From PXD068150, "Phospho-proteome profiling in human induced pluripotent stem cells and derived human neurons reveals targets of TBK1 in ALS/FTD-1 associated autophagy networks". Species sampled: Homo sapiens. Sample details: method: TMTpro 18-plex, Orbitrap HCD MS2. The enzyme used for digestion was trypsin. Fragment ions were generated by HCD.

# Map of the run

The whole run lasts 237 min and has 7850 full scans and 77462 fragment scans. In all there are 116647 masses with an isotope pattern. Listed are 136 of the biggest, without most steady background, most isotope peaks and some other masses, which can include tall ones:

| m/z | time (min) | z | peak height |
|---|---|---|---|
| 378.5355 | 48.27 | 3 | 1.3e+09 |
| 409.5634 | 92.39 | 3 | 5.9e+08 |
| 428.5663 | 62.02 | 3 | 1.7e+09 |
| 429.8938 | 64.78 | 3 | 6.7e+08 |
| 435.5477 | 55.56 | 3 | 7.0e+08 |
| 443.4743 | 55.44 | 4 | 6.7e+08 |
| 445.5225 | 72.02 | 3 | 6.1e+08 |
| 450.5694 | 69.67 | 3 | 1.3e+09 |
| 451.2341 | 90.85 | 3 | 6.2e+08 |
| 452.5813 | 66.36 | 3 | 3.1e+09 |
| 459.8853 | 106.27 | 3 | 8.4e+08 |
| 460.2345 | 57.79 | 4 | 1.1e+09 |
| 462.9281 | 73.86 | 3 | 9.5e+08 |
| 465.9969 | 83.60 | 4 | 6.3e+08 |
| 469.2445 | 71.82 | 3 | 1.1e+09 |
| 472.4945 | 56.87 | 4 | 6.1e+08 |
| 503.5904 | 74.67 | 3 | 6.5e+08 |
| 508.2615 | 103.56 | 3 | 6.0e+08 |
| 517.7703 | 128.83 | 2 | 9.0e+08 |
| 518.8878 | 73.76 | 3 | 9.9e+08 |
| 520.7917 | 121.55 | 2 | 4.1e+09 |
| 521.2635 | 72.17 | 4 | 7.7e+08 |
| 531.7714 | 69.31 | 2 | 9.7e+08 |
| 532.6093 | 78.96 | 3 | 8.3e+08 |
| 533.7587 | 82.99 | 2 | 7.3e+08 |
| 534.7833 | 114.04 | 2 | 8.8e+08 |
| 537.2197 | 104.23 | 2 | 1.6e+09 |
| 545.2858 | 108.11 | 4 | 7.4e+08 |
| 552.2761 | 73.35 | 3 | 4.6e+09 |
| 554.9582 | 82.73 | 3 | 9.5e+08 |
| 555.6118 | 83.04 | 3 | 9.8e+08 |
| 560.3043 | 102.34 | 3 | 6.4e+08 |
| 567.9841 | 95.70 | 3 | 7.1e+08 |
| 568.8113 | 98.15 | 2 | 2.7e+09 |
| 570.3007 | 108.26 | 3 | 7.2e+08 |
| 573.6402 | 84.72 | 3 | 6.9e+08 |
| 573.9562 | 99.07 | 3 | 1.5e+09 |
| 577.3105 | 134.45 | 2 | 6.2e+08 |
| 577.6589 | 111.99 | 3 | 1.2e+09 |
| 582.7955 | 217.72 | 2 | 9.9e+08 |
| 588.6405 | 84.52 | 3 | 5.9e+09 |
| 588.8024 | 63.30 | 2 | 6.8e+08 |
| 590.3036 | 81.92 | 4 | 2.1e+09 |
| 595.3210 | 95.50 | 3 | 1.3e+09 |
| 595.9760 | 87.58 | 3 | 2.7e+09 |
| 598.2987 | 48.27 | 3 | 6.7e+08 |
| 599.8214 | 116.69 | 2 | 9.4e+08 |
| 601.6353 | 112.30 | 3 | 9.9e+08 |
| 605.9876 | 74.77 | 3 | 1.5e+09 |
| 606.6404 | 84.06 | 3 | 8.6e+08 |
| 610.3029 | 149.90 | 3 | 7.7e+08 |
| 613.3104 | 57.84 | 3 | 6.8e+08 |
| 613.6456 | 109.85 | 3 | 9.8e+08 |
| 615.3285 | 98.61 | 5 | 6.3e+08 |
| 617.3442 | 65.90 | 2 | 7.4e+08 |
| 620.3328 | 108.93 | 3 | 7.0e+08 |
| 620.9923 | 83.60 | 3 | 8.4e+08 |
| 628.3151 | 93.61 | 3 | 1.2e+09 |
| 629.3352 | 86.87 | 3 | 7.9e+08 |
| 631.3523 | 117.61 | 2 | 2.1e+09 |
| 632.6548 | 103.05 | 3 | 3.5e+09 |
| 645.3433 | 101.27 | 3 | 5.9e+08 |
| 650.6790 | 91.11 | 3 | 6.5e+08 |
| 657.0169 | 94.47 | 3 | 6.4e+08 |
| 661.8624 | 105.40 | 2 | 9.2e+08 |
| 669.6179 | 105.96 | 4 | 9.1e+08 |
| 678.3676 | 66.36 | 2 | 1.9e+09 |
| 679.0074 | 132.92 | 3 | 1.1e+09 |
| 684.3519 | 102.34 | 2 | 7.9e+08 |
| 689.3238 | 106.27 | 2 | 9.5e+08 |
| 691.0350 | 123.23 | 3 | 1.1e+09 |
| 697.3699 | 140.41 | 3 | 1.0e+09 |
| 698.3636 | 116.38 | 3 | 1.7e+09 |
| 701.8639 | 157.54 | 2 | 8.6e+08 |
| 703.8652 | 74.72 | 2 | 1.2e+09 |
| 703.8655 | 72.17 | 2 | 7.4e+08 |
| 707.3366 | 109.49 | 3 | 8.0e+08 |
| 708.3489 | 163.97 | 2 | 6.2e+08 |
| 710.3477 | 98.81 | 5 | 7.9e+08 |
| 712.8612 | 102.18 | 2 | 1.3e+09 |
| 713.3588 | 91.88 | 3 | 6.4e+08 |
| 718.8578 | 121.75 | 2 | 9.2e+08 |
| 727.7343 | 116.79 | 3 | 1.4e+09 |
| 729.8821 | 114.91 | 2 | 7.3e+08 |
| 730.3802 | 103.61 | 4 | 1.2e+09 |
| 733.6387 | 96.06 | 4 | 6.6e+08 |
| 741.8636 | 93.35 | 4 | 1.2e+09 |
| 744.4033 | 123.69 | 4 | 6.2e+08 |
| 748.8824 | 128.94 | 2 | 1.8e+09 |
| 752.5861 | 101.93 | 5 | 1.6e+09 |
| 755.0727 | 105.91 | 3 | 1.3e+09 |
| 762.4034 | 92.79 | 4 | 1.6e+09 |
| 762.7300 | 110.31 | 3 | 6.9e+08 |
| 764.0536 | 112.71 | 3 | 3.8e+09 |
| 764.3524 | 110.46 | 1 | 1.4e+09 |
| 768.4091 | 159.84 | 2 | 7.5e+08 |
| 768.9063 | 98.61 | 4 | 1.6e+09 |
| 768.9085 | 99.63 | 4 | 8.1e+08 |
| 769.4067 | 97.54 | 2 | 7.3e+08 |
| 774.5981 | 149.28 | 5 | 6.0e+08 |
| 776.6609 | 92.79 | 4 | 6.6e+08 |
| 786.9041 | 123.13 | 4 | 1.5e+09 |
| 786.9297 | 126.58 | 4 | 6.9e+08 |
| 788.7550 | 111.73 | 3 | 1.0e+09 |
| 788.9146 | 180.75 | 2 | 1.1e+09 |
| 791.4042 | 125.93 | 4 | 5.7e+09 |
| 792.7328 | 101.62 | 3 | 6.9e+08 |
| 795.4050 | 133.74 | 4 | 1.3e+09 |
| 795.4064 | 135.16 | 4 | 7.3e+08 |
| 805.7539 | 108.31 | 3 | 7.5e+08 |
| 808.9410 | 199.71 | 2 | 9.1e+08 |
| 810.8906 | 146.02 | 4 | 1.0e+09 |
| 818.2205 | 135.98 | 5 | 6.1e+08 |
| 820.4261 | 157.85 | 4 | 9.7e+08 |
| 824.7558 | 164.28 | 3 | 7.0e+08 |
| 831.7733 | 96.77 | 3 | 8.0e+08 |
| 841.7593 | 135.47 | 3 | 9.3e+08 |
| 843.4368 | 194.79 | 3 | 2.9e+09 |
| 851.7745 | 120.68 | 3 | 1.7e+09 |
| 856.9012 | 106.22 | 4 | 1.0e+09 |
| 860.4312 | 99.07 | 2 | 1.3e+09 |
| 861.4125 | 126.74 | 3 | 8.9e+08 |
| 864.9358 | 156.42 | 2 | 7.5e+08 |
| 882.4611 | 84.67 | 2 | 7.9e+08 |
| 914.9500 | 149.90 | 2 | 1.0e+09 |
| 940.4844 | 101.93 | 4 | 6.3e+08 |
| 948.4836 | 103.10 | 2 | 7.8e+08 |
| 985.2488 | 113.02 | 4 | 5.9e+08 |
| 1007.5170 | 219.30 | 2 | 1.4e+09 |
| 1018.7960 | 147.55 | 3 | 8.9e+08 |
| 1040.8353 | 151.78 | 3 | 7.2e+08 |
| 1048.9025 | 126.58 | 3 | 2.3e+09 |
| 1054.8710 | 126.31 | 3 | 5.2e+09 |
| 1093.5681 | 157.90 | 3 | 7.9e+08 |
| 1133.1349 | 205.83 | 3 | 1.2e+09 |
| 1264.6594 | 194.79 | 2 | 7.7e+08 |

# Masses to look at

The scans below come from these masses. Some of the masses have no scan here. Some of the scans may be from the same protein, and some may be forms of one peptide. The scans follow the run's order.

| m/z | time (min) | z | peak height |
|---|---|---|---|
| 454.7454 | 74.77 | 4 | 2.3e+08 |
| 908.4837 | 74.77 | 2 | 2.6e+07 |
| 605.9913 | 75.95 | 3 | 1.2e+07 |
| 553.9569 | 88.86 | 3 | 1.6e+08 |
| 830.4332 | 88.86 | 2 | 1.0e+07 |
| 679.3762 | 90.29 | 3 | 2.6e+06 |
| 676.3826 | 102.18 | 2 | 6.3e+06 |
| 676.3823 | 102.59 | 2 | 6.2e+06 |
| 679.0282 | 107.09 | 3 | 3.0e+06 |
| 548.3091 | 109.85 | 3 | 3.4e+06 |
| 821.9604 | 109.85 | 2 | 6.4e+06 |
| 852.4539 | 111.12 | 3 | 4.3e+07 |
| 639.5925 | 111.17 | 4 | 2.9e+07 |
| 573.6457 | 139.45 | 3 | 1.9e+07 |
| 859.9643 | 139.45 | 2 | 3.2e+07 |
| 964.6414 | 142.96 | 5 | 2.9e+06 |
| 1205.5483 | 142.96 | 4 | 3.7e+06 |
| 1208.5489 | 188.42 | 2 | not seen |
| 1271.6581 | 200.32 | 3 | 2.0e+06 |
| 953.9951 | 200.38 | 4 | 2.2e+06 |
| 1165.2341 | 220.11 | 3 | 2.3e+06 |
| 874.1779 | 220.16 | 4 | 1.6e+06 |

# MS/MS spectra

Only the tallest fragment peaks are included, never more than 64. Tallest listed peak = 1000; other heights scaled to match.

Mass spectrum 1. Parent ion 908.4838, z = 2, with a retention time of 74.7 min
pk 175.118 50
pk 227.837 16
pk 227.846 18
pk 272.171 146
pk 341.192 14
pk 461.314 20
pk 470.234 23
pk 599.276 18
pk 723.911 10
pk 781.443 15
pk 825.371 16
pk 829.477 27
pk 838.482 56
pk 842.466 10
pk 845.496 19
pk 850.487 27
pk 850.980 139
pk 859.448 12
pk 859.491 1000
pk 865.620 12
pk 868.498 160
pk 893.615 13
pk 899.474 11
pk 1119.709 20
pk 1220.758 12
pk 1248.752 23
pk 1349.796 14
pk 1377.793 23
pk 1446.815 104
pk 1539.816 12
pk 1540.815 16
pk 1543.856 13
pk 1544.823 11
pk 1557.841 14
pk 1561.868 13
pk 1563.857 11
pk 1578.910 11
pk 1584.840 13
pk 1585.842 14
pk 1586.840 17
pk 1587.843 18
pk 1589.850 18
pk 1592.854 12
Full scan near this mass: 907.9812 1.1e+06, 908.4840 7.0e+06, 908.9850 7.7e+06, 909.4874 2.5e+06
Rank 1: (tmtpro)-RK(tmtpro)PEEES(ph)PR (very high, 99%)
From: Nuclear autoantigenic sperm protein (NASP, P49321)
Explained peaks: 175.118 is y1+ +R; 272.171 is y2+ +P; 461.314 is b1+ +(tmtpro)-R; 893.615 is b2+ +K(tmtpro); 1119.709 is b4+ +PE; 1248.752 is b5+ +E; 1377.793 is b6+ +E; 341.192 is y3-H3PO4+; 470.234 is y4-H3PO4+; 599.276 is y5-H3PO4+; 825.371 is y7-H3PO4+; 1446.815 is b7-H3PO4+; 723.911 is b7-H3PO4++; 1543.856 is b8-H3PO4+; 865.620 is a2+; 1220.758 is a5+; 1349.796 is a6+; 859.491 is precursor-H3PO4++; 899.474 is precursor-H2O++

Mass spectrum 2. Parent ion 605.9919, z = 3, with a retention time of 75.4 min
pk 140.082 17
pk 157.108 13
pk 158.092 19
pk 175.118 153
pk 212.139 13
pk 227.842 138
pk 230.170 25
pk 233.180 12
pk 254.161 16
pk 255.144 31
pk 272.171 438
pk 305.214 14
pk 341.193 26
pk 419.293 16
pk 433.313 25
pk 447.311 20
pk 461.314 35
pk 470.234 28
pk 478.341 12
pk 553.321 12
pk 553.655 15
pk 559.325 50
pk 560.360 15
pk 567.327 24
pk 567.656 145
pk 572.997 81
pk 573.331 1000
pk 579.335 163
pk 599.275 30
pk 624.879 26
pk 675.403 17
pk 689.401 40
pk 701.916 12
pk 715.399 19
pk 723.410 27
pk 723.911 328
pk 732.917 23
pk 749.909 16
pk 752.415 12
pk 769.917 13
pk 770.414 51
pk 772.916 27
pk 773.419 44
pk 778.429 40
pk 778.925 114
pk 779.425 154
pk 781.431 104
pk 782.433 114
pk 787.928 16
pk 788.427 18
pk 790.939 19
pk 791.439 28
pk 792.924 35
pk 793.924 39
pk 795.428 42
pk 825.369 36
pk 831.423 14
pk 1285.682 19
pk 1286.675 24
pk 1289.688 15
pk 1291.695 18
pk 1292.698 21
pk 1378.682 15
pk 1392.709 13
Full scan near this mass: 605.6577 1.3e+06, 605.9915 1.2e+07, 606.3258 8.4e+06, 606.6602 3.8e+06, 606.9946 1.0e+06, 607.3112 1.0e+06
Same neutral mass as scan 1, in a different charge state. Recurring here: that scan's b1+, y1+ and y2+.
Rank 1: (tmtpro)-RK(tmtpro)PEEES(ph)PR (very high, 99%)
From: Nuclear autoantigenic sperm protein (NASP, P49321)
Explained peaks: 175.118 is y1+ +R; 272.171 is y2+ +P; 461.314 is b1+ +(tmtpro)-R; 447.311 is b2++ +K(tmtpro); 560.360 is b4++ +PE; 624.879 is b5++ +E; 689.401 is b6++ +E; 157.108 is y1-H2O+; 158.092 is y1-NH3+; 254.161 is y2-H2O+; 255.144 is y2-NH3+; 341.193 is y3-H3PO4+; 470.234 is y4-H3PO4+; 599.275 is y5-H3PO4+; 825.369 is y7-H3PO4+; 723.911 is b7-H3PO4++; 573.331 is precursor-H3PO4+++; 305.214 is cleaved tag

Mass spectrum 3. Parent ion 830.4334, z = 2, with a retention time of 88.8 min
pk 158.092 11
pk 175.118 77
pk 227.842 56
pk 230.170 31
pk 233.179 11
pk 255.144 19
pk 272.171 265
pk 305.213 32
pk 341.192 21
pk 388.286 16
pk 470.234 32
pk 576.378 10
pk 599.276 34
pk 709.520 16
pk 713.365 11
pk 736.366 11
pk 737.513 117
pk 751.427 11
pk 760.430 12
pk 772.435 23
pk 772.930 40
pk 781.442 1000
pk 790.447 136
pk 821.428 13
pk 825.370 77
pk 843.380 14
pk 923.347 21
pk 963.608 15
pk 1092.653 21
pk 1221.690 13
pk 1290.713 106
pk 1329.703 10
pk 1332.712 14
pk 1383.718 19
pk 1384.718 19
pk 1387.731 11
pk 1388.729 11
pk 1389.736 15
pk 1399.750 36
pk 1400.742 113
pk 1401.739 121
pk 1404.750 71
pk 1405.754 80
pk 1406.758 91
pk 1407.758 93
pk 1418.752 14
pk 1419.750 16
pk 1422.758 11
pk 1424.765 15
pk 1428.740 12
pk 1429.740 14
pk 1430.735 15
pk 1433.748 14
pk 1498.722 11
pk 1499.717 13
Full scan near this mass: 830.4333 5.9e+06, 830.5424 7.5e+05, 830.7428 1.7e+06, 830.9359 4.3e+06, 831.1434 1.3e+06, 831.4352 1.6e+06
Compared with scan 1, this peptide measures about 156.10 Da lighter. Recurring here: scan 1's y1+ and y2+. Shifted by that mass: that scan's b2+ to 737.513 (b1+ here), b4+ to 963.608 (b3+ here), b5+ to 1092.653 (b4+ here), b6+ to 1221.690 (b5+ here).
Rank 1: (tmtpro)-K(tmtpro)PEEES(ph)PR (very high, 99%)
From: Nuclear autoantigenic sperm protein (NASP, P49321)
Explained peaks: 175.118 is y1+ +R; 272.171 is y2+ +P; 923.347 is y7+; 737.513 is b1+ +(tmtpro)-K(tmtpro); 963.608 is b3+ +PE; 1092.653 is b4+ +E; 1221.690 is b5+ +E; 158.092 is y1-NH3+; 255.144 is y2-NH3+; 341.192 is y3-H3PO4+; 470.234 is y4-H3PO4+; 599.276 is y5-H3PO4+; 825.370 is y7-H3PO4+; 1290.713 is b6-H3PO4+; 709.520 is a1+; 781.442 is precursor-H3PO4++; 821.428 is precursor-H2O++; 305.213 is cleaved tag

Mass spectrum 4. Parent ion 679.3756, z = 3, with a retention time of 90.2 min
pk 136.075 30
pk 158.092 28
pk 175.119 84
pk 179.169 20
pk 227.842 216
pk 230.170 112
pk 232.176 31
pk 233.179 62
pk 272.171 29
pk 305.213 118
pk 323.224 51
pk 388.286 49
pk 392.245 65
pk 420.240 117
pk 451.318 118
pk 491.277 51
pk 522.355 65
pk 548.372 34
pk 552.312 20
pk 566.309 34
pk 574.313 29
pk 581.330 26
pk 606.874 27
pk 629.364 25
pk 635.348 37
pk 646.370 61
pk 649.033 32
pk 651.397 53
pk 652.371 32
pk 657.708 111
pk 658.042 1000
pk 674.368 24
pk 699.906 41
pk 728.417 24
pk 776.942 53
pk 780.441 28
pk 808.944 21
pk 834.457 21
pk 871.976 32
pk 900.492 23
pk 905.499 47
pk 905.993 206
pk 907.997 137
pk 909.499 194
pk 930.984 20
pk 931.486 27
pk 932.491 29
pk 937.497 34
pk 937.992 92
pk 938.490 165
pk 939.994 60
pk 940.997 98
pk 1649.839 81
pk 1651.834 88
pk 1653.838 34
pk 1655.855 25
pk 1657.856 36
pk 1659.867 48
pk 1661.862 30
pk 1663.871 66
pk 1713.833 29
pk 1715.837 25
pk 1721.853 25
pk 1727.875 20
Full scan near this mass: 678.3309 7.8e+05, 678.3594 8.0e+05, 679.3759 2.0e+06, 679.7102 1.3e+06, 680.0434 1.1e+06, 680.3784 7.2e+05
Rank 1: (tmtpro)-DAM(ox)GEK(tmtpro)EEAK(tmtpro) (high, 90%)
From: Nuclear autoantigenic sperm protein (NASP, P49321)
Explained peaks: 451.318 is y1+ +K(tmtpro); 522.355 is y2+ +A; 651.397 is y3+ +E; 780.441 is y4+ +E; 606.874 is y5++ +K(tmtpro); 699.906 is y7++ +GE; 808.944 is y9++ +AM(ox); 420.240 is b1+ +(tmtpro)-D; 491.277 is b2+ +A; 776.942 is y9-CH4SO++; 574.313 is b3-CH4SO+; 392.245 is a1+; 658.042 is precursor-CH4SO+++; 305.213 is cleaved tag

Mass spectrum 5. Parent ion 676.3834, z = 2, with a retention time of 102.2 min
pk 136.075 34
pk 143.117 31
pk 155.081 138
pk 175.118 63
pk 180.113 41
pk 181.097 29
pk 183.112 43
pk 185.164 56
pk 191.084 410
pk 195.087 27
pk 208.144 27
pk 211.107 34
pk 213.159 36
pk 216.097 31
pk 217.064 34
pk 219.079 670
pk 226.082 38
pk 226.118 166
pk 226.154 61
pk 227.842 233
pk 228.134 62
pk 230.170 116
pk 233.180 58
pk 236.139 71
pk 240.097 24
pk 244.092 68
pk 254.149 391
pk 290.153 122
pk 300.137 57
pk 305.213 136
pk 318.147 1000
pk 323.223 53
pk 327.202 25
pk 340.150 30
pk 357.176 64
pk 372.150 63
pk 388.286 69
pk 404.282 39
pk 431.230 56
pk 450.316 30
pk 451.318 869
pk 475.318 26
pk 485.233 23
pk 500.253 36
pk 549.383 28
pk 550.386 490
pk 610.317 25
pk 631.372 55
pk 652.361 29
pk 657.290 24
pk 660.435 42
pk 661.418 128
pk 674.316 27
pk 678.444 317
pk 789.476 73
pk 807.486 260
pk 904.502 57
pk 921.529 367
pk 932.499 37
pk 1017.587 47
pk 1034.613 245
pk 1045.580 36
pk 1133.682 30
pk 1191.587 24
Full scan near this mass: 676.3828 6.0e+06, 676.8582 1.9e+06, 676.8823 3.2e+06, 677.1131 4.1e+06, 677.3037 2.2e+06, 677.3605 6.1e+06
Rank 1: M(ox)AVLNEQVK(tmtpro) (very high, 99%)
From: Nuclear autoantigenic sperm protein (NASP, P49321)
Explained peaks: 451.318 is y1+ +K(tmtpro); 550.386 is y2+ +V; 678.444 is y3+ +Q; 807.486 is y4+ +E; 921.529 is y5+ +N; 1034.613 is y6+ +L; 1133.682 is y7+ +V; 219.079 is b2+ +M(ox)A; 318.147 is b3+ +V; 431.230 is b4+ +L; 674.316 is b6+ +NE; 660.435 is y3-H2O+; 661.418 is y3-NH3+; 789.476 is y4-H2O+; 904.502 is y5-NH3+; 1017.587 is y6-NH3+; 155.081 is b2-CH4SO+; 254.149 is b3-CH4SO+; 300.137 is b3-H2O+; 610.317 is b6-CH4SO+; 657.290 is b6-NH3+; 191.084 is a2+; 290.153 is a3+; 185.164 is int VL-CO; 213.159 is int VL; 216.097 is int NE-CO; 226.082 is int NE-H2O; 228.134 is int LN; 244.092 is int NE; 327.202 is int VLN; 357.176 is int LNE; 372.150 is int NEQ; 485.233 is int LNEQ; 305.213 is cleaved tag

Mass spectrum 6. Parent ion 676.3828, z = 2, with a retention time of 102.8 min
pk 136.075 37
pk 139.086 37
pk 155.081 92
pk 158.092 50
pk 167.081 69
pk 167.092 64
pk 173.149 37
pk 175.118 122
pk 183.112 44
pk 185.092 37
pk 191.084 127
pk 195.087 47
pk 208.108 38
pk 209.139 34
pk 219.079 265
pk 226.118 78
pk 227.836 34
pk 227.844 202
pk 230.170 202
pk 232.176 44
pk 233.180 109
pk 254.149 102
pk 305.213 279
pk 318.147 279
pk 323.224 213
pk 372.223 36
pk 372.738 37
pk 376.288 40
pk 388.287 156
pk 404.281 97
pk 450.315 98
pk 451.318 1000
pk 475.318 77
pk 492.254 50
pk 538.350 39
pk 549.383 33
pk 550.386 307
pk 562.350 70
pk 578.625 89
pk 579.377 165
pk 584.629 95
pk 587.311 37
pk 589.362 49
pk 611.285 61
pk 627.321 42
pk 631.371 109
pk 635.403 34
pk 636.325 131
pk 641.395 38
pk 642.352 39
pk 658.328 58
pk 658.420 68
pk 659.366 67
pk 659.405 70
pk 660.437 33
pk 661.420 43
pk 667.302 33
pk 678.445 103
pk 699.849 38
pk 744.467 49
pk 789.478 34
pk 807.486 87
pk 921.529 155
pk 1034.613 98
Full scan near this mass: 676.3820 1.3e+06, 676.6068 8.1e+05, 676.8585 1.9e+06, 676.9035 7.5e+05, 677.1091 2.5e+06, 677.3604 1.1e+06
The same precursor as scan 5. Recurring here: that scan's b2+, b3+, y1+, y2+, y3+, y4+, y5+ and y6+.
Rank 1: M(ox)AVLNEQVK(tmtpro) (very high, 99%)
From: Nuclear autoantigenic sperm protein (NASP, P49321)
Explained peaks: 451.318 is y1+ +K(tmtpro); 550.386 is y2+ +V; 678.445 is y3+ +Q; 807.486 is y4+ +E; 921.529 is y5+ +N; 1034.613 is y6+ +L; 219.079 is b2+ +M(ox)A; 318.147 is b3+ +V; 660.437 is y3-H2O+; 661.420 is y3-NH3+; 789.478 is y4-H2O+; 155.081 is b2-CH4SO+; 254.149 is b3-CH4SO+; 191.084 is a2+; 305.213 is cleaved tag

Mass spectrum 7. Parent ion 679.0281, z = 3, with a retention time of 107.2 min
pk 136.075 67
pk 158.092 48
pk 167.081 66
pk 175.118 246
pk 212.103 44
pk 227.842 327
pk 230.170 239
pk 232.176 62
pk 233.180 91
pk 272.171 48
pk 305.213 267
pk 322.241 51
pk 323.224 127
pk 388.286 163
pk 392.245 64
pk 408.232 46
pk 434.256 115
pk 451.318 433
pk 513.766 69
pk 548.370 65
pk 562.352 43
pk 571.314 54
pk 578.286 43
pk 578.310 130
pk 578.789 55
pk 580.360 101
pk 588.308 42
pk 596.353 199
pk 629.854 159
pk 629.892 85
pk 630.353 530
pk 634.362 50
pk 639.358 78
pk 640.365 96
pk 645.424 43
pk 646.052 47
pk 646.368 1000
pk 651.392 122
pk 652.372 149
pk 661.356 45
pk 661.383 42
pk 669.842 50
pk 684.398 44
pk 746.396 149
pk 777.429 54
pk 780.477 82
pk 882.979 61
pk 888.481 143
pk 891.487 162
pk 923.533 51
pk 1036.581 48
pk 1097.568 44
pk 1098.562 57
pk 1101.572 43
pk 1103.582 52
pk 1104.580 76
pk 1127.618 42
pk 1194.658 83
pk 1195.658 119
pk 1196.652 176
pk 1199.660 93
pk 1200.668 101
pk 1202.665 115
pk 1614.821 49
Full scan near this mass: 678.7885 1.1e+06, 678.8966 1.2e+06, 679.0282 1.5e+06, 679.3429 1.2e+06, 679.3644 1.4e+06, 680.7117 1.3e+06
Rank 1: (tmtpro)-SADVS(ph)PTTEGVK(tmtpro)R (low, 45%)
From: Tripartite motif-containing protein 2 (TRIM2, Q9C040), if the peptide is right
Explained peaks: 175.118 is y1+ +R; 596.353 is y8++; 392.245 is b1+ +(tmtpro)-S; 578.310 is b3+ +AD; 158.092 is y1-NH3+; 746.396 is b5-H3PO4+; 646.368 is precursor-H3PO4+++; 305.213 is cleaved tag

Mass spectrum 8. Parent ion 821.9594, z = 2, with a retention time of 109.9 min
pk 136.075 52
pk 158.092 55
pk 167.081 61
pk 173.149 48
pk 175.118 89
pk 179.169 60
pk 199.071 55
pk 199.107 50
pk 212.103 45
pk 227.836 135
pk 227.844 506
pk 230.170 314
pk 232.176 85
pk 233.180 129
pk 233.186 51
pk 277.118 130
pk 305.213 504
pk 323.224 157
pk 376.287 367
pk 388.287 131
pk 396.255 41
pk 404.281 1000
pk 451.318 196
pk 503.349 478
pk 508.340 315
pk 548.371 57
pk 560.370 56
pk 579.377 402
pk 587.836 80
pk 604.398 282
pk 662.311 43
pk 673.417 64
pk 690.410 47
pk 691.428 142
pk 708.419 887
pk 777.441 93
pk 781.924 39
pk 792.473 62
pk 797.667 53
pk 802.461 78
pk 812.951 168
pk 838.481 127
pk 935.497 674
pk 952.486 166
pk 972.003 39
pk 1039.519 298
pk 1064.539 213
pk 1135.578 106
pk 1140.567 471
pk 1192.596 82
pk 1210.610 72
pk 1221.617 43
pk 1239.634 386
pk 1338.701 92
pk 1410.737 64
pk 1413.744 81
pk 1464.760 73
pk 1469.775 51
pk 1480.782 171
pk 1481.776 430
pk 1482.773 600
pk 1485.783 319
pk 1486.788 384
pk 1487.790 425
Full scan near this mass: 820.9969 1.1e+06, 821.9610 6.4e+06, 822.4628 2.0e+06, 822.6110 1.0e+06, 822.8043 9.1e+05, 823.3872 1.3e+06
Rank 1: (tmtpro)-VVTSEN(deam)EAGK(tmtpro) (very high, 99%)
From: Nuclear autoantigenic sperm protein (NASP, P49321)
Explained peaks: 451.318 is y1+ +K(tmtpro); 508.340 is y2+ +G; 579.377 is y3+ +A; 708.419 is y4+ +E; 952.486 is y6+ +EN(deam); 1039.519 is y7+ +S; 1140.567 is y8+ +T; 1239.634 is y9+ +V; 404.281 is b1+ +(tmtpro)-V; 503.349 is b2+ +V; 604.398 is b3+ +T; 691.428 is b4+ +S; 935.497 is b6+ +EN(deam); 1064.539 is b7+ +E; 1135.578 is b8+ +A; 1192.596 is b9+ +G; 690.410 is y4-H2O+; 1221.617 is y9-H2O+; 673.417 is b4-H2O+; 802.461 is b5-H2O+; 376.287 is a1+; 812.951 is precursor-H2O++; 305.213 is cleaved tag

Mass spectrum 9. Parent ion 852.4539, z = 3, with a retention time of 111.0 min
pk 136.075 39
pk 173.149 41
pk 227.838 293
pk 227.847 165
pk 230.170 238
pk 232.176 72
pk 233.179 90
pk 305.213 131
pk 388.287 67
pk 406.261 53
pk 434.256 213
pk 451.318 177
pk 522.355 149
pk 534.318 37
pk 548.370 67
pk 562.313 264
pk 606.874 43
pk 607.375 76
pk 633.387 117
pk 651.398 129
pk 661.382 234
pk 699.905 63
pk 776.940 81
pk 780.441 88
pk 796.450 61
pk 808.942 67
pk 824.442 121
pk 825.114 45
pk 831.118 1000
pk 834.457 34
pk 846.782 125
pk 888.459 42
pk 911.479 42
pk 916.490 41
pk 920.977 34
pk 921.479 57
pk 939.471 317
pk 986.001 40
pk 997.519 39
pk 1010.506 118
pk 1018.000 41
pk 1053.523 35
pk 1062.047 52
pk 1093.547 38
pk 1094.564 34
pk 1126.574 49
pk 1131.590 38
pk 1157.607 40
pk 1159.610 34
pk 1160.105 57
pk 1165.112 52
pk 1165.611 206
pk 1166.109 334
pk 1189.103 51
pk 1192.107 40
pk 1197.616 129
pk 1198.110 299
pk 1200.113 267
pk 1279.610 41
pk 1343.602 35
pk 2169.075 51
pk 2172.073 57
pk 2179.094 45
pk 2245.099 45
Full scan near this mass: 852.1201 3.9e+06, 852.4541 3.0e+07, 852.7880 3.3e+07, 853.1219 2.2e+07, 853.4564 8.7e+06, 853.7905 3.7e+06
Compared with scan 4, the neutral mass is about 519.23 Da heavier. The peaks in common include scan 4's y1+, y2+, y3+, y4+, y5++, y7++ and y9++. Shifted by that mass: scan 4's b1+ to 939.471 (b5+ here), b2+ to 1010.506 (b6+ here).
Rank 1: (tmtpro)-EQVYDAM(ox)GEK(tmtpro)EEAK(tmtpro) (very high, 99%)
From: Nuclear autoantigenic sperm protein (NASP, P49321)
Explained peaks: 451.318 is y1+ +K(tmtpro); 522.355 is y2+ +A; 651.398 is y3+ +E; 780.441 is y4+ +E; 606.874 is y5++ +K(tmtpro); 699.905 is y7++ +GE; 808.942 is y9++ +AM(ox); 997.519 is y12++ +VYD; 434.256 is b1+ +(tmtpro)-E; 562.313 is b2+ +Q; 661.382 is b3+ +V; 824.442 is b4+ +Y; 939.471 is b5+ +D; 1010.506 is b6+ +A; 1343.602 is b9+ +M(ox)GE; 888.459 is b10++ +K(tmtpro); 776.940 is y9-CH4SO++; 1093.547 is b7-CH4SO+; 1279.610 is b9-CH4SO+; 406.261 is a1+; 534.318 is a2+; 633.387 is a3+; 796.450 is a4+; 911.479 is a5+; 831.118 is precursor-CH4SO+++; 846.782 is precursor-NH3+++; 136.075 is Y immonium; 305.213 is cleaved tag

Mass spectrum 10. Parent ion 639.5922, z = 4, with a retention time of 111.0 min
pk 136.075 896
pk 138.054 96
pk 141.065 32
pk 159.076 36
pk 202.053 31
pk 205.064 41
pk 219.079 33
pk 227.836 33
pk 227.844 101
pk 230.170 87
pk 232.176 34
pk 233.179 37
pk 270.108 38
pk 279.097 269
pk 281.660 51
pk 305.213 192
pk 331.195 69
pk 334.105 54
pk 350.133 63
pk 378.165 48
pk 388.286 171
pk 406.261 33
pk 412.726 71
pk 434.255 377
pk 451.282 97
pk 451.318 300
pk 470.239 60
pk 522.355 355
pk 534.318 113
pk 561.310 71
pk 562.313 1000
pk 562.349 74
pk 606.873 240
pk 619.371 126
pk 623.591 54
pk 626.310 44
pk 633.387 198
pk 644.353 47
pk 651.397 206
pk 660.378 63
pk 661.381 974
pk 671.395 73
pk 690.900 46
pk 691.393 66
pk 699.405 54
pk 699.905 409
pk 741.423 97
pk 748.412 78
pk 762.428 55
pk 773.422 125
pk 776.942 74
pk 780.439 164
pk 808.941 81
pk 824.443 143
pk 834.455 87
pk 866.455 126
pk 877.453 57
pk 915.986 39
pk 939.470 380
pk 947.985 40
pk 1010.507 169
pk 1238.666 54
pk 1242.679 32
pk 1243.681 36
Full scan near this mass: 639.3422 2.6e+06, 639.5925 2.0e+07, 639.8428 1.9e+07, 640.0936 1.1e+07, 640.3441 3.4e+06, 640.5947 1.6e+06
The same neutral mass as scan 9, in a different charge state and at about the same time. Recurring here: that scan's b6+, y1+, y2+, y3+, y4+, y5++, y7++ and y9++.
Rank 1: (tmtpro)-EQVYDAM(ox)GEK(tmtpro)EEAK(tmtpro) (very high, 99%)
From: Nuclear autoantigenic sperm protein (NASP, P49321)
Explained peaks: 451.318 is y1+ +K(tmtpro); 522.355 is y2+ +A; 651.397 is y3+ +E; 780.439 is y4+ +E; 606.873 is y5++ +K(tmtpro); 671.395 is y6++ +E; 699.905 is y7++ +G; 773.422 is y8++ +M(ox); 808.941 is y9++ +A; 866.455 is y10++ +D; 947.985 is y11++ +Y; 434.255 is b1+ +(tmtpro)-E; 562.313 is b2+ +Q; 661.381 is b3+ +V; 824.443 is b4+ +Y; 939.470 is b5+ +D; 1010.507 is b6+ +A; 762.428 is y4-H2O+; 690.900 is y7-H2O++; 691.393 is y7-NH3++; 741.423 is y8-CH4SO++; 776.942 is y9-CH4SO++; 834.455 is y10-CH4SO++; 915.986 is y11-CH4SO++; 644.353 is b3-NH3+; 406.261 is a1+; 534.318 is a2+; 633.387 is a3+; 623.591 is precursor-CH4SO++++; 205.064 is int M(ox)G; 219.079 is int AM(ox); 279.097 is int YD; 334.105 is int DAM(ox); 350.133 is int YDA; 378.165 is int VYD; 562.349 is int EK(tmtpro); 619.371 is int GEK(tmtpro); 748.412 is int GEK(tmtpro)E; 136.075 is Y immonium; 305.213 is cleaved tag

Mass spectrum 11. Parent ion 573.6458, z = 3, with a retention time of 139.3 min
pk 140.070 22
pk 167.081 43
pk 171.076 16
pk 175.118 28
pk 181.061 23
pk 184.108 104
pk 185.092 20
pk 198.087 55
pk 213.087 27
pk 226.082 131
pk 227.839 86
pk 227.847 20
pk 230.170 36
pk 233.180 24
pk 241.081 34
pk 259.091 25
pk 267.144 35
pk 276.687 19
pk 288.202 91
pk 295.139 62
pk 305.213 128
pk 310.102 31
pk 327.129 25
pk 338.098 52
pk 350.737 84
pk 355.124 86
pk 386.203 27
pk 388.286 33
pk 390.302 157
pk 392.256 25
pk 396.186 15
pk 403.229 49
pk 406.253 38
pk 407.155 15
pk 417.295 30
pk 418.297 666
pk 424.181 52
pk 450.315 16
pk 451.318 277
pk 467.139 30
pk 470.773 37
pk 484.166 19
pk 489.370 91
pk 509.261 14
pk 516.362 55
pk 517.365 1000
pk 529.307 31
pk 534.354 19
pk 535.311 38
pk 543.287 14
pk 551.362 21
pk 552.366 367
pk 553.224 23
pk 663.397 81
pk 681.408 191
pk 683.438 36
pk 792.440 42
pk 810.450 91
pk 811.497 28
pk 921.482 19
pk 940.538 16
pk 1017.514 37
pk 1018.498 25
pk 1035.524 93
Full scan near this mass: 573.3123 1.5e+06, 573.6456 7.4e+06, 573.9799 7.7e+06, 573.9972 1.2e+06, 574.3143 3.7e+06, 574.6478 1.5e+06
Rank 1: (tmtpro)-LVPS(ph)QEETK(tmtpro) (very high, 99%)
From: Nuclear autoantigenic sperm protein (NASP, P49321)
Explained peaks: 451.318 is y1+ +K(tmtpro); 552.366 is y2+ +T; 276.687 is y2++; 681.408 is y3+ +E; 810.450 is y4+ +E; 418.297 is b1+ +(tmtpro)-L; 517.365 is b2+ +V; 534.354 is y2-H2O+; 663.397 is y3-H2O+; 792.440 is y4-H2O+; 921.482 is y5-NH3+; 683.438 is b4-H3PO4+; 811.497 is b5-H3PO4+; 940.538 is b6-H3PO4+; 390.302 is a1+; 489.370 is a2+; 241.081 is int EE-H2O; 259.091 is int EE; 305.213 is cleaved tag

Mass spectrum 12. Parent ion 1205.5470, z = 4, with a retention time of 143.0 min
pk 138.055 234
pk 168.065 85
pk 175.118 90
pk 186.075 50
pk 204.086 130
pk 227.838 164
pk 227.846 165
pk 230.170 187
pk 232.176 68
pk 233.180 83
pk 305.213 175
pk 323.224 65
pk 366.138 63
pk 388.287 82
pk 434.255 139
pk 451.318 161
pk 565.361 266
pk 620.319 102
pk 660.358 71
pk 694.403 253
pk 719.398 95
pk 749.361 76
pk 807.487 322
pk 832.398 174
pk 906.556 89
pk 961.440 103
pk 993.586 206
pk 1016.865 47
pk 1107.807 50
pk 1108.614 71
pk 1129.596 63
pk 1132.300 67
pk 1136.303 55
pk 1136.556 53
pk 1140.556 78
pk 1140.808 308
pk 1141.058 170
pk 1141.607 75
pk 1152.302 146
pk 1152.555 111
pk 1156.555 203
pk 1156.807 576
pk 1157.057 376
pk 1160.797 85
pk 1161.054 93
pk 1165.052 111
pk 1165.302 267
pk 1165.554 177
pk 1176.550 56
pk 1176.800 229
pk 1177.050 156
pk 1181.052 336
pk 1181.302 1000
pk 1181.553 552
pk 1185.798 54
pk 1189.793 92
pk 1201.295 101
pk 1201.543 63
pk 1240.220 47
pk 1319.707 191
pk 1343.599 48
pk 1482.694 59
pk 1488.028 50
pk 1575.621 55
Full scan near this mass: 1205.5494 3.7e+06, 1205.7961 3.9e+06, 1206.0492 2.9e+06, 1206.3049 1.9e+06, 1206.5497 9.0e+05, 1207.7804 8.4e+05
Rank 1: (tmtpro)-EGEET(ph)EGS(ph)EEDDK(tmtpro)ENDK(tmtpro)TEEM(ox)PNDSVLENK(tmtpro) (high, 85%) / (tmtpro)-EGEET(ph)EGSEEDDK(tmtpro)ENDK(tmtpro)T(ph)EEM(ox)PNDSVLENK(tmtpro) (very low, 10%) / (tmtpro)-EGEETEGS(ph)EEDDK(tmtpro)ENDK(tmtpro)T(ph)EEM(ox)PNDSVLENK(tmtpro) (very low, 5%)
From: Nuclear autoantigenic sperm protein (NASP, P49321)
Explained peaks (first sequence): 451.318 is y1+ +K(tmtpro); 565.361 is y2+ +N; 694.403 is y3+ +E; 807.487 is y4+ +L; 906.556 is y5+ +V; 993.586 is y6+ +S; 1108.614 is y7+ +D; 1319.707 is y9+ +PN; 660.358 is y9++; 1129.596 is y14++; 1016.865 is y18+++; 1136.556 is y21+++ +EDD; 434.255 is b1+ +(tmtpro)-E; 620.319 is b3+ +GE; 749.361 is b4+ +E; 832.398 is b5-H3PO4+; 961.440 is b6-H3PO4+; 1181.052 is precursor-H3PO4++++; 1201.295 is precursor-NH3++++; 305.213 is cleaved tag; 1181.302 is precursor-H3PO4++++ M+1; 1181.553 is precursor-H3PO4++++ M+2; 1201.543 is precursor-NH3++++ M+1

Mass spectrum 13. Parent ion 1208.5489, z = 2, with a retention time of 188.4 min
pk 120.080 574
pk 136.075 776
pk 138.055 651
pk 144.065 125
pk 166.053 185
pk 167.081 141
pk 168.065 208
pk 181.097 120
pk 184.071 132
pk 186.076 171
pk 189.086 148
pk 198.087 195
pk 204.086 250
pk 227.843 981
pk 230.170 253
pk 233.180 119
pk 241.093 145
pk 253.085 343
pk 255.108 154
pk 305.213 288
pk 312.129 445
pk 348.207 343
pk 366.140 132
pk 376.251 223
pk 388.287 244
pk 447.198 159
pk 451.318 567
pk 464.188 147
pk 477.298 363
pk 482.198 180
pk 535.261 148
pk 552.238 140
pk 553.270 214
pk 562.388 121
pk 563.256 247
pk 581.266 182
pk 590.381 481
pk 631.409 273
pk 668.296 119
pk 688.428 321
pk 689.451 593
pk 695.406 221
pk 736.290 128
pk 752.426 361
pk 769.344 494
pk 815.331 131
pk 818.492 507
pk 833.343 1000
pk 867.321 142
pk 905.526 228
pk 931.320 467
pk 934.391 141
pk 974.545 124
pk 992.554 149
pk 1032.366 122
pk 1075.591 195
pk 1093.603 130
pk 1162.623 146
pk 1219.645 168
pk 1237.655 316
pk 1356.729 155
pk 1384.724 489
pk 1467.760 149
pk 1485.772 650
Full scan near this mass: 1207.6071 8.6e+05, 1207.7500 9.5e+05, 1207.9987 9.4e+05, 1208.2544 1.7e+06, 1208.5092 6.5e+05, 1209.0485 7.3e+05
Rank 1: (tmtpro)-ATLVESSTSGFTPGGGGSS(ph)VSM(ox) (low, 50%) / (tmtpro)-ATLVESSTSGFTPGGGGS(ph)SVSM(ox) (low, 45%)
From: Nuclear autoantigenic sperm protein (NASP, P49321)
Explained peaks (first sequence): 166.053 is y1+ +M(ox); 253.085 is y2+ +S; 931.320 is y10+; 1032.366 is y11+ +T; 376.251 is b1+ +(tmtpro)-A; 477.298 is b2+ +T; 590.381 is b3+ +L; 689.451 is b4+ +V; 818.492 is b5+ +E; 905.526 is b6+ +S; 992.554 is b7+ +S; 1093.603 is b8+ +T; 1237.655 is b10+ +SG; 1384.724 is b11+ +F; 1485.772 is b12+ +T; 189.086 is y2-CH4SO+; 736.290 is y9-H3PO4+; 833.343 is y10-H3PO4+; 867.321 is y10-CH4SO+; 934.391 is y11-H3PO4+; 974.545 is b7-H2O+; 1075.591 is b8-H2O+; 1162.623 is b9-H2O+; 1219.645 is b10-H2O+; 1467.760 is b12-H2O+; 562.388 is a3+; 1356.729 is a11+; 120.080 is F immonium; 305.213 is cleaved tag

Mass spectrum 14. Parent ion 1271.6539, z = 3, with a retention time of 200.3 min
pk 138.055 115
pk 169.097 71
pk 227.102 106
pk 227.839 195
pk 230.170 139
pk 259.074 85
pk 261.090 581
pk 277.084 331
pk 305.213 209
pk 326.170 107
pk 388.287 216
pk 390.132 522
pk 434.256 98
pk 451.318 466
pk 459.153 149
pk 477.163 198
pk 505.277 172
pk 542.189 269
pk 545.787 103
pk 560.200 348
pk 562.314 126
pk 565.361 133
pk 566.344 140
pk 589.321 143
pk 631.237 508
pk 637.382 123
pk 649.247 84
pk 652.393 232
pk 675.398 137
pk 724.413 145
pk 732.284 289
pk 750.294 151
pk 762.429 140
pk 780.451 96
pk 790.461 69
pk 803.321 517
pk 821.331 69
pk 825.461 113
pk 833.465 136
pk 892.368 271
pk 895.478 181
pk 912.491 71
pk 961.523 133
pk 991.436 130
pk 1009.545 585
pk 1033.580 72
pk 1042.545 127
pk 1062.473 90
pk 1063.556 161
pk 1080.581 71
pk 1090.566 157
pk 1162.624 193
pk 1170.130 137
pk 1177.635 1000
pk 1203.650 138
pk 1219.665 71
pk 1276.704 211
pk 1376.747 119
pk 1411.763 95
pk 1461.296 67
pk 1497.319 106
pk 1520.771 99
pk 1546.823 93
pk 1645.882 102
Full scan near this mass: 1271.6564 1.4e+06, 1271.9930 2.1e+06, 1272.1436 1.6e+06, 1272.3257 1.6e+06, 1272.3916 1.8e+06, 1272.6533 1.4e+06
Rank 1: (ac)-AM(ox)ESTATAAVAAELVSADK(tmtpro)IEDVPAPSTSADK(tmtpro) (very high, 99%)
From: Nuclear autoantigenic sperm protein (NASP, P49321)
Explained peaks: 451.318 is y1+ +K(tmtpro); 566.344 is y2+ +D; 637.382 is y3+ +A; 724.413 is y4+ +S; 825.461 is y5+ +T; 912.491 is y6+ +S; 1009.545 is y7+ +P; 505.277 is y7++; 1080.581 is y8+ +A; 1177.635 is y9+ +P; 589.321 is y9++; 1276.704 is y10+ +V; 1520.771 is y12+ +ED; 1033.580 is y14++ +K(tmtpro)I; 1170.130 is y17++ +SAD; 1219.665 is y18++ +V; 1411.763 is y22++; 1461.296 is y23++ +V; 261.090 is b2+ +(ac)-AM(ox); 390.132 is b3+ +E; 477.163 is b4+ +S; 649.247 is b6+ +TA; 750.294 is b7+ +T; 821.331 is b8+ +A; 892.368 is b9+ +A; 991.436 is b10+ +V; 1062.473 is b11+ +A; 1063.556 is y8-NH3+; 459.153 is b4-H2O+; 560.200 is b5-H2O+; 631.237 is b6-H2O+; 732.284 is b7-H2O+; 803.321 is b8-H2O+; 169.097 is int PA; 259.074 is int M(ox)E-H2O; 277.084 is int M(ox)E; 790.461 is int DK(tmtpro)IE; 305.213 is cleaved tag

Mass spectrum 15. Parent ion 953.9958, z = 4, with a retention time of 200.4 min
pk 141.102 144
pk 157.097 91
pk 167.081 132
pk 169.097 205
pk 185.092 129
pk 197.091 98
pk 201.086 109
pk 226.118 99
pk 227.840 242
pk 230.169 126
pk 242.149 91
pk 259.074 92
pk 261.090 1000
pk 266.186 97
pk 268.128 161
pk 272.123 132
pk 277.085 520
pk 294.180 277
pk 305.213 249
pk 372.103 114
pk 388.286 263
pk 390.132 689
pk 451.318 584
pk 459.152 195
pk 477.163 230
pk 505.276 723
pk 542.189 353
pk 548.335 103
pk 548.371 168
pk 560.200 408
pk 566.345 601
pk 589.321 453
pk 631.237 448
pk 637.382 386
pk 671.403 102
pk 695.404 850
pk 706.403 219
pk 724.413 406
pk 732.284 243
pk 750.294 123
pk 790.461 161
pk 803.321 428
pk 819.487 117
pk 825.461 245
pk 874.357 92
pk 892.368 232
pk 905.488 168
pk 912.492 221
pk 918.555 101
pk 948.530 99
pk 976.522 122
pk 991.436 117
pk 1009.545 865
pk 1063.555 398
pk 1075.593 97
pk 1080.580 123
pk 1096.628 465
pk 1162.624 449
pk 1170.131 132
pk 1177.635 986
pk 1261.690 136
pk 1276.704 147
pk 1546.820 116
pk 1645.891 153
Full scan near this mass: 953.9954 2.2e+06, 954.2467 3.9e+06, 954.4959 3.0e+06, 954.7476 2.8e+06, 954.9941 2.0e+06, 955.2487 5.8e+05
The same neutral mass as scan 14, at another charge and at about the same time. Shared peaks include that scan's y6+, y7+, y7++, y8+, y9+, y9++, y10+ and y17++.
Rank 1: (ac)-AM(ox)ESTATAAVAAELVSADK(tmtpro)IEDVPAPSTSADK(tmtpro) (very high, 99%)
From: Nuclear autoantigenic sperm protein (NASP, P49321)
Explained peaks: 451.318 is y1+ +K(tmtpro); 566.345 is y2+ +D; 637.382 is y3+ +A; 724.413 is y4+ +S; 825.461 is y5+ +T; 912.492 is y6+ +S; 1009.545 is y7+ +P; 505.276 is y7++; 1080.580 is y8+ +A; 1177.635 is y9+ +P; 589.321 is y9++; 1276.704 is y10+ +V; 1170.131 is y17++; 261.090 is b2+ +(ac)-AM(ox); 390.132 is b3+ +E; 477.163 is b4+ +S; 750.294 is b7+ +TAT; 892.368 is b9+ +AA; 991.436 is b10+ +V; 548.335 is y2-H2O+; 706.403 is y4-H2O+; 1063.555 is y8-NH3+; 197.091 is b2-CH4SO+; 459.152 is b4-H2O+; 560.200 is b5-H2O+; 631.237 is b6-H2O+; 732.284 is b7-H2O+; 803.321 is b8-H2O+; 874.357 is b9-H2O+; 141.102 is int PA-CO; 157.097 is int PS-CO; 167.081 is int PS-H2O; 169.097 is int PA; 185.092 is int PS; 201.086 is int AE; 242.149 is int AAV; 259.074 is int M(ox)E-H2O; 272.123 is int AAE; 277.085 is int M(ox)E; 790.461 is int DK(tmtpro)IE; 305.213 is cleaved tag

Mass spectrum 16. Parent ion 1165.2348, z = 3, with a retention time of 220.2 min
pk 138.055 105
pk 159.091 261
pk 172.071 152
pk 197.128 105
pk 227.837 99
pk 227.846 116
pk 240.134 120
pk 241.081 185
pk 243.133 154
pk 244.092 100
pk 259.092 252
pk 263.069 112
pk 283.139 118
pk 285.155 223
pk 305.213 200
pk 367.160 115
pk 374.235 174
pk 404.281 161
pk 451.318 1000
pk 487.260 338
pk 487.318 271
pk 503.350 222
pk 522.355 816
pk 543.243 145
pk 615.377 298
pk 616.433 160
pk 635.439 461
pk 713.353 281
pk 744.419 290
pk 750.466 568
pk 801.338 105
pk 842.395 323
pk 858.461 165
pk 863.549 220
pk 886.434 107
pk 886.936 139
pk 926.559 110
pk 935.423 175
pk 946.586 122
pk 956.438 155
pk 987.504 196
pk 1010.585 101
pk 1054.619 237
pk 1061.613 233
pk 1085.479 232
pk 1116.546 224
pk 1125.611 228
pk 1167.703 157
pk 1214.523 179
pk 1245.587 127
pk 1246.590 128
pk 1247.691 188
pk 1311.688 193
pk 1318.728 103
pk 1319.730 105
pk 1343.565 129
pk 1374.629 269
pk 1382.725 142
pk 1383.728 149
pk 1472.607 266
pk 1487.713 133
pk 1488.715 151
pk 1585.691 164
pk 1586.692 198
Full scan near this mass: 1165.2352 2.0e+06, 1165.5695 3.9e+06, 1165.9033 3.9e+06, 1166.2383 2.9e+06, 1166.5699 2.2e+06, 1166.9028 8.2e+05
Rank 1: (tmtpro)-S(ph)LQENEEEEIGNLELAWDM(ox)LDLAK(tmtpro) (very high, 99%)
From: Nuclear autoantigenic sperm protein (NASP, P49321)
Explained peaks: 451.318 is y1+ +K(tmtpro); 522.355 is y2+ +A; 635.439 is y3+ +L; 750.466 is y4+ +D; 863.549 is y5+ +L; 1010.585 is y6+ +M(ox); 1125.611 is y7+ +D; 1311.688 is y8+ +W; 1382.725 is y9+ +A; 713.353 is b3+ +(tmtpro)-S(ph)LQ; 842.395 is b4+ +E; 956.438 is b5+ +N; 1085.479 is b6+ +E; 1214.523 is b7+ +E; 1343.565 is b8+ +E; 1472.607 is b9+ +E; 1585.691 is b10+ +I; 946.586 is y6-CH4SO+; 1061.613 is y7-CH4SO+; 1247.691 is y8-CH4SO+; 1318.728 is y9-CH4SO+; 487.318 is b2-H3PO4+; 615.377 is b3-H3PO4+; 744.419 is b4-H3PO4+; 858.461 is b5-H3PO4+; 987.504 is b6-H3PO4+; 1116.546 is b7-H3PO4+; 1245.587 is b8-H3PO4+; 1374.629 is b9-H3PO4+; 1487.713 is b10-H3PO4+; 172.071 is int GN; 241.081 is int EE-H2O; 243.133 is int EI; 244.092 is int EN; 259.092 is int EE; 263.069 is int DM(ox); 285.155 is int IGN; 159.091 is W immonium; 305.213 is cleaved tag; 1246.590 is b8-H3PO4+ M+1; 1319.730 is y9-CH4SO+ M+1; 1383.728 is y9+ M+1; 1488.715 is b10-H3PO4+ M+1; 1586.692 is b10+ M+1

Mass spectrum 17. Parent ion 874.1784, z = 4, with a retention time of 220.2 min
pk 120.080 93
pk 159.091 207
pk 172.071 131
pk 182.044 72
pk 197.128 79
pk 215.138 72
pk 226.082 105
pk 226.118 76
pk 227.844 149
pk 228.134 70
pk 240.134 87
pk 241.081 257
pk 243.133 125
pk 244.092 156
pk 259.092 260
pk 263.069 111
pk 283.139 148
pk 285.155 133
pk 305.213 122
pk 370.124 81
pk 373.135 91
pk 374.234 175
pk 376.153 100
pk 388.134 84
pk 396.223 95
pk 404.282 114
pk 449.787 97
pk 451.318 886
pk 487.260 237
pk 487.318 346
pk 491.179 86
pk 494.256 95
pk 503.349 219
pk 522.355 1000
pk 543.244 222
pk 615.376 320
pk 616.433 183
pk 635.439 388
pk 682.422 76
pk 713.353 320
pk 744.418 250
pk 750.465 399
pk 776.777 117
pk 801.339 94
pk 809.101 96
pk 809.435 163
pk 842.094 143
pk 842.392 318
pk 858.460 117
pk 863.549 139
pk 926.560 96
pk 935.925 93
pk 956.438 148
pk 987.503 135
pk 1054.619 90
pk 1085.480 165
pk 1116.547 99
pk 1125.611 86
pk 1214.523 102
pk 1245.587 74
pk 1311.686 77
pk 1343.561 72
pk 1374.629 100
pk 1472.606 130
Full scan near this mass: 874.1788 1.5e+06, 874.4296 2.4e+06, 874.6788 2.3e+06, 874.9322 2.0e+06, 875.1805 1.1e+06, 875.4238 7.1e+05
Same neutral mass as scan 16, in a different charge state and at about the same time. Shared peaks include scan 16's b9+, y1+, y2+, y3+, y4+, y5+, y7+ and y8+.
Rank 1: (tmtpro)-S(ph)LQENEEEEIGNLELAWDM(ox)LDLAK(tmtpro) (very high, 99%)
From: Nuclear autoantigenic sperm protein (NASP, P49321)
Explained peaks: 451.318 is y1+ +K(tmtpro); 522.355 is y2+ +A; 635.439 is y3+ +L; 750.465 is y4+ +D; 863.549 is y5+ +L; 1125.611 is y7+ +DM(ox); 1311.686 is y8+ +W; 713.353 is b3+ +(tmtpro)-S(ph)LQ; 842.392 is b4+ +E; 956.438 is b5+ +N; 1085.480 is b6+ +E; 1214.523 is b7+ +E; 1343.561 is b8+ +E; 1472.606 is b9+ +E; 487.318 is b2-H3PO4+; 615.376 is b3-H3PO4+; 744.418 is b4-H3PO4+; 858.460 is b5-H3PO4+; 987.503 is b6-H3PO4+; 1116.547 is b7-H3PO4+; 1245.587 is b8-H3PO4+; 1374.629 is b9-H3PO4+; 172.071 is int GN; 215.138 is int EI-CO; 226.082 is int EN-H2O; 228.134 is int NL; 241.081 is int EE-H2O; 243.133 is int EI; 244.092 is int EN; 259.092 is int EE; 263.069 is int DM(ox); 285.155 is int IGN; 370.124 is int EEE-H2O; 373.135 is int ENE; 376.153 is int DM(ox)L; 388.134 is int EEE; 491.179 is int DM(ox)LD; 159.091 is W immonium; 305.213 is cleaved tag

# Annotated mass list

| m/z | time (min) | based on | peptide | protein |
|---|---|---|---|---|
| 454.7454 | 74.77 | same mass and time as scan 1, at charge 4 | (tmtpro)-RK(tmtpro)PEEES(ph)PR | NASP |
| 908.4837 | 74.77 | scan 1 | (tmtpro)-RK(tmtpro)PEEES(ph)PR | NASP |
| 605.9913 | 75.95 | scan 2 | (tmtpro)-RK(tmtpro)PEEES(ph)PR | NASP |
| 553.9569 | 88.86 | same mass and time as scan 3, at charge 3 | (tmtpro)-K(tmtpro)PEEES(ph)PR | NASP |
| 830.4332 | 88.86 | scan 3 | (tmtpro)-K(tmtpro)PEEES(ph)PR | NASP |
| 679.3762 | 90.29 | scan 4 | (tmtpro)-DAM(ox)GEK(tmtpro)EEAK(tmtpro) | NASP |
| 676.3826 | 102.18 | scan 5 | M(ox)AVLNEQVK(tmtpro) | NASP |
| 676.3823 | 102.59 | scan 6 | M(ox)AVLNEQVK(tmtpro) | NASP |
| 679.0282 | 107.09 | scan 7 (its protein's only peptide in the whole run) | (tmtpro)-SADVS(ph)PTTEGVK(tmtpro)R (only a guess) | TRIM2, if the peptide is right (rests on one peptide) |
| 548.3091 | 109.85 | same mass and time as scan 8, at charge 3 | (tmtpro)-VVTSEN(deam)EAGK(tmtpro) | NASP |
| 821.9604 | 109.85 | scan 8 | (tmtpro)-VVTSEN(deam)EAGK(tmtpro) | NASP |
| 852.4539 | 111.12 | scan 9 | (tmtpro)-EQVYDAM(ox)GEK(tmtpro)EEAK(tmtpro) | NASP |
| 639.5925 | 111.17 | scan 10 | (tmtpro)-EQVYDAM(ox)GEK(tmtpro)EEAK(tmtpro) | NASP |
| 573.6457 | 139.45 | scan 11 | (tmtpro)-LVPS(ph)QEETK(tmtpro) | NASP |
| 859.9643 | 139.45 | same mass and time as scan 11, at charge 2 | (tmtpro)-LVPS(ph)QEETK(tmtpro) | NASP |
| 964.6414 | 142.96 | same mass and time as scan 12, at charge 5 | (tmtpro)-EGEET(ph)EGS(ph)EEDDK(tmtpro)ENDK(tmtpro)TEEM(ox)PNDSVLENK(tmtpro) (site uncertain) | NASP |
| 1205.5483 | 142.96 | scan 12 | (tmtpro)-EGEET(ph)EGS(ph)EEDDK(tmtpro)ENDK(tmtpro)TEEM(ox)PNDSVLENK(tmtpro) (site uncertain) | NASP |
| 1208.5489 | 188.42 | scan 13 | (tmtpro)-ATLVESSTSGFTPGGGGSS(ph)VSM(ox) (site uncertain) | NASP |
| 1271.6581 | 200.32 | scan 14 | (ac)-AM(ox)ESTATAAVAAELVSADK(tmtpro)IEDVPAPSTSADK(tmtpro) | NASP |
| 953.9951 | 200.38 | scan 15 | (ac)-AM(ox)ESTATAAVAAELVSADK(tmtpro)IEDVPAPSTSADK(tmtpro) | NASP |
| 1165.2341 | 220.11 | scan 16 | (tmtpro)-S(ph)LQENEEEEIGNLELAWDM(ox)LDLAK(tmtpro) | NASP |
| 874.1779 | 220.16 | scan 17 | (tmtpro)-S(ph)LQENEEEEIGNLELAWDM(ox)LDLAK(tmtpro) | NASP |

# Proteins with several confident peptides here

- Scans 1, 2, 3, 4, 5, 6, 8, 9, 10, 11, 12, 13, 14, 15, 16 and 17: 11 peptides of Nuclear autoantigenic sperm protein (NASP, P49321). These scans cover residues 2-33, 145-158, 318-327, 418-426, 473-526, 618-626, 672-693 and 720-728 of its 788 residues.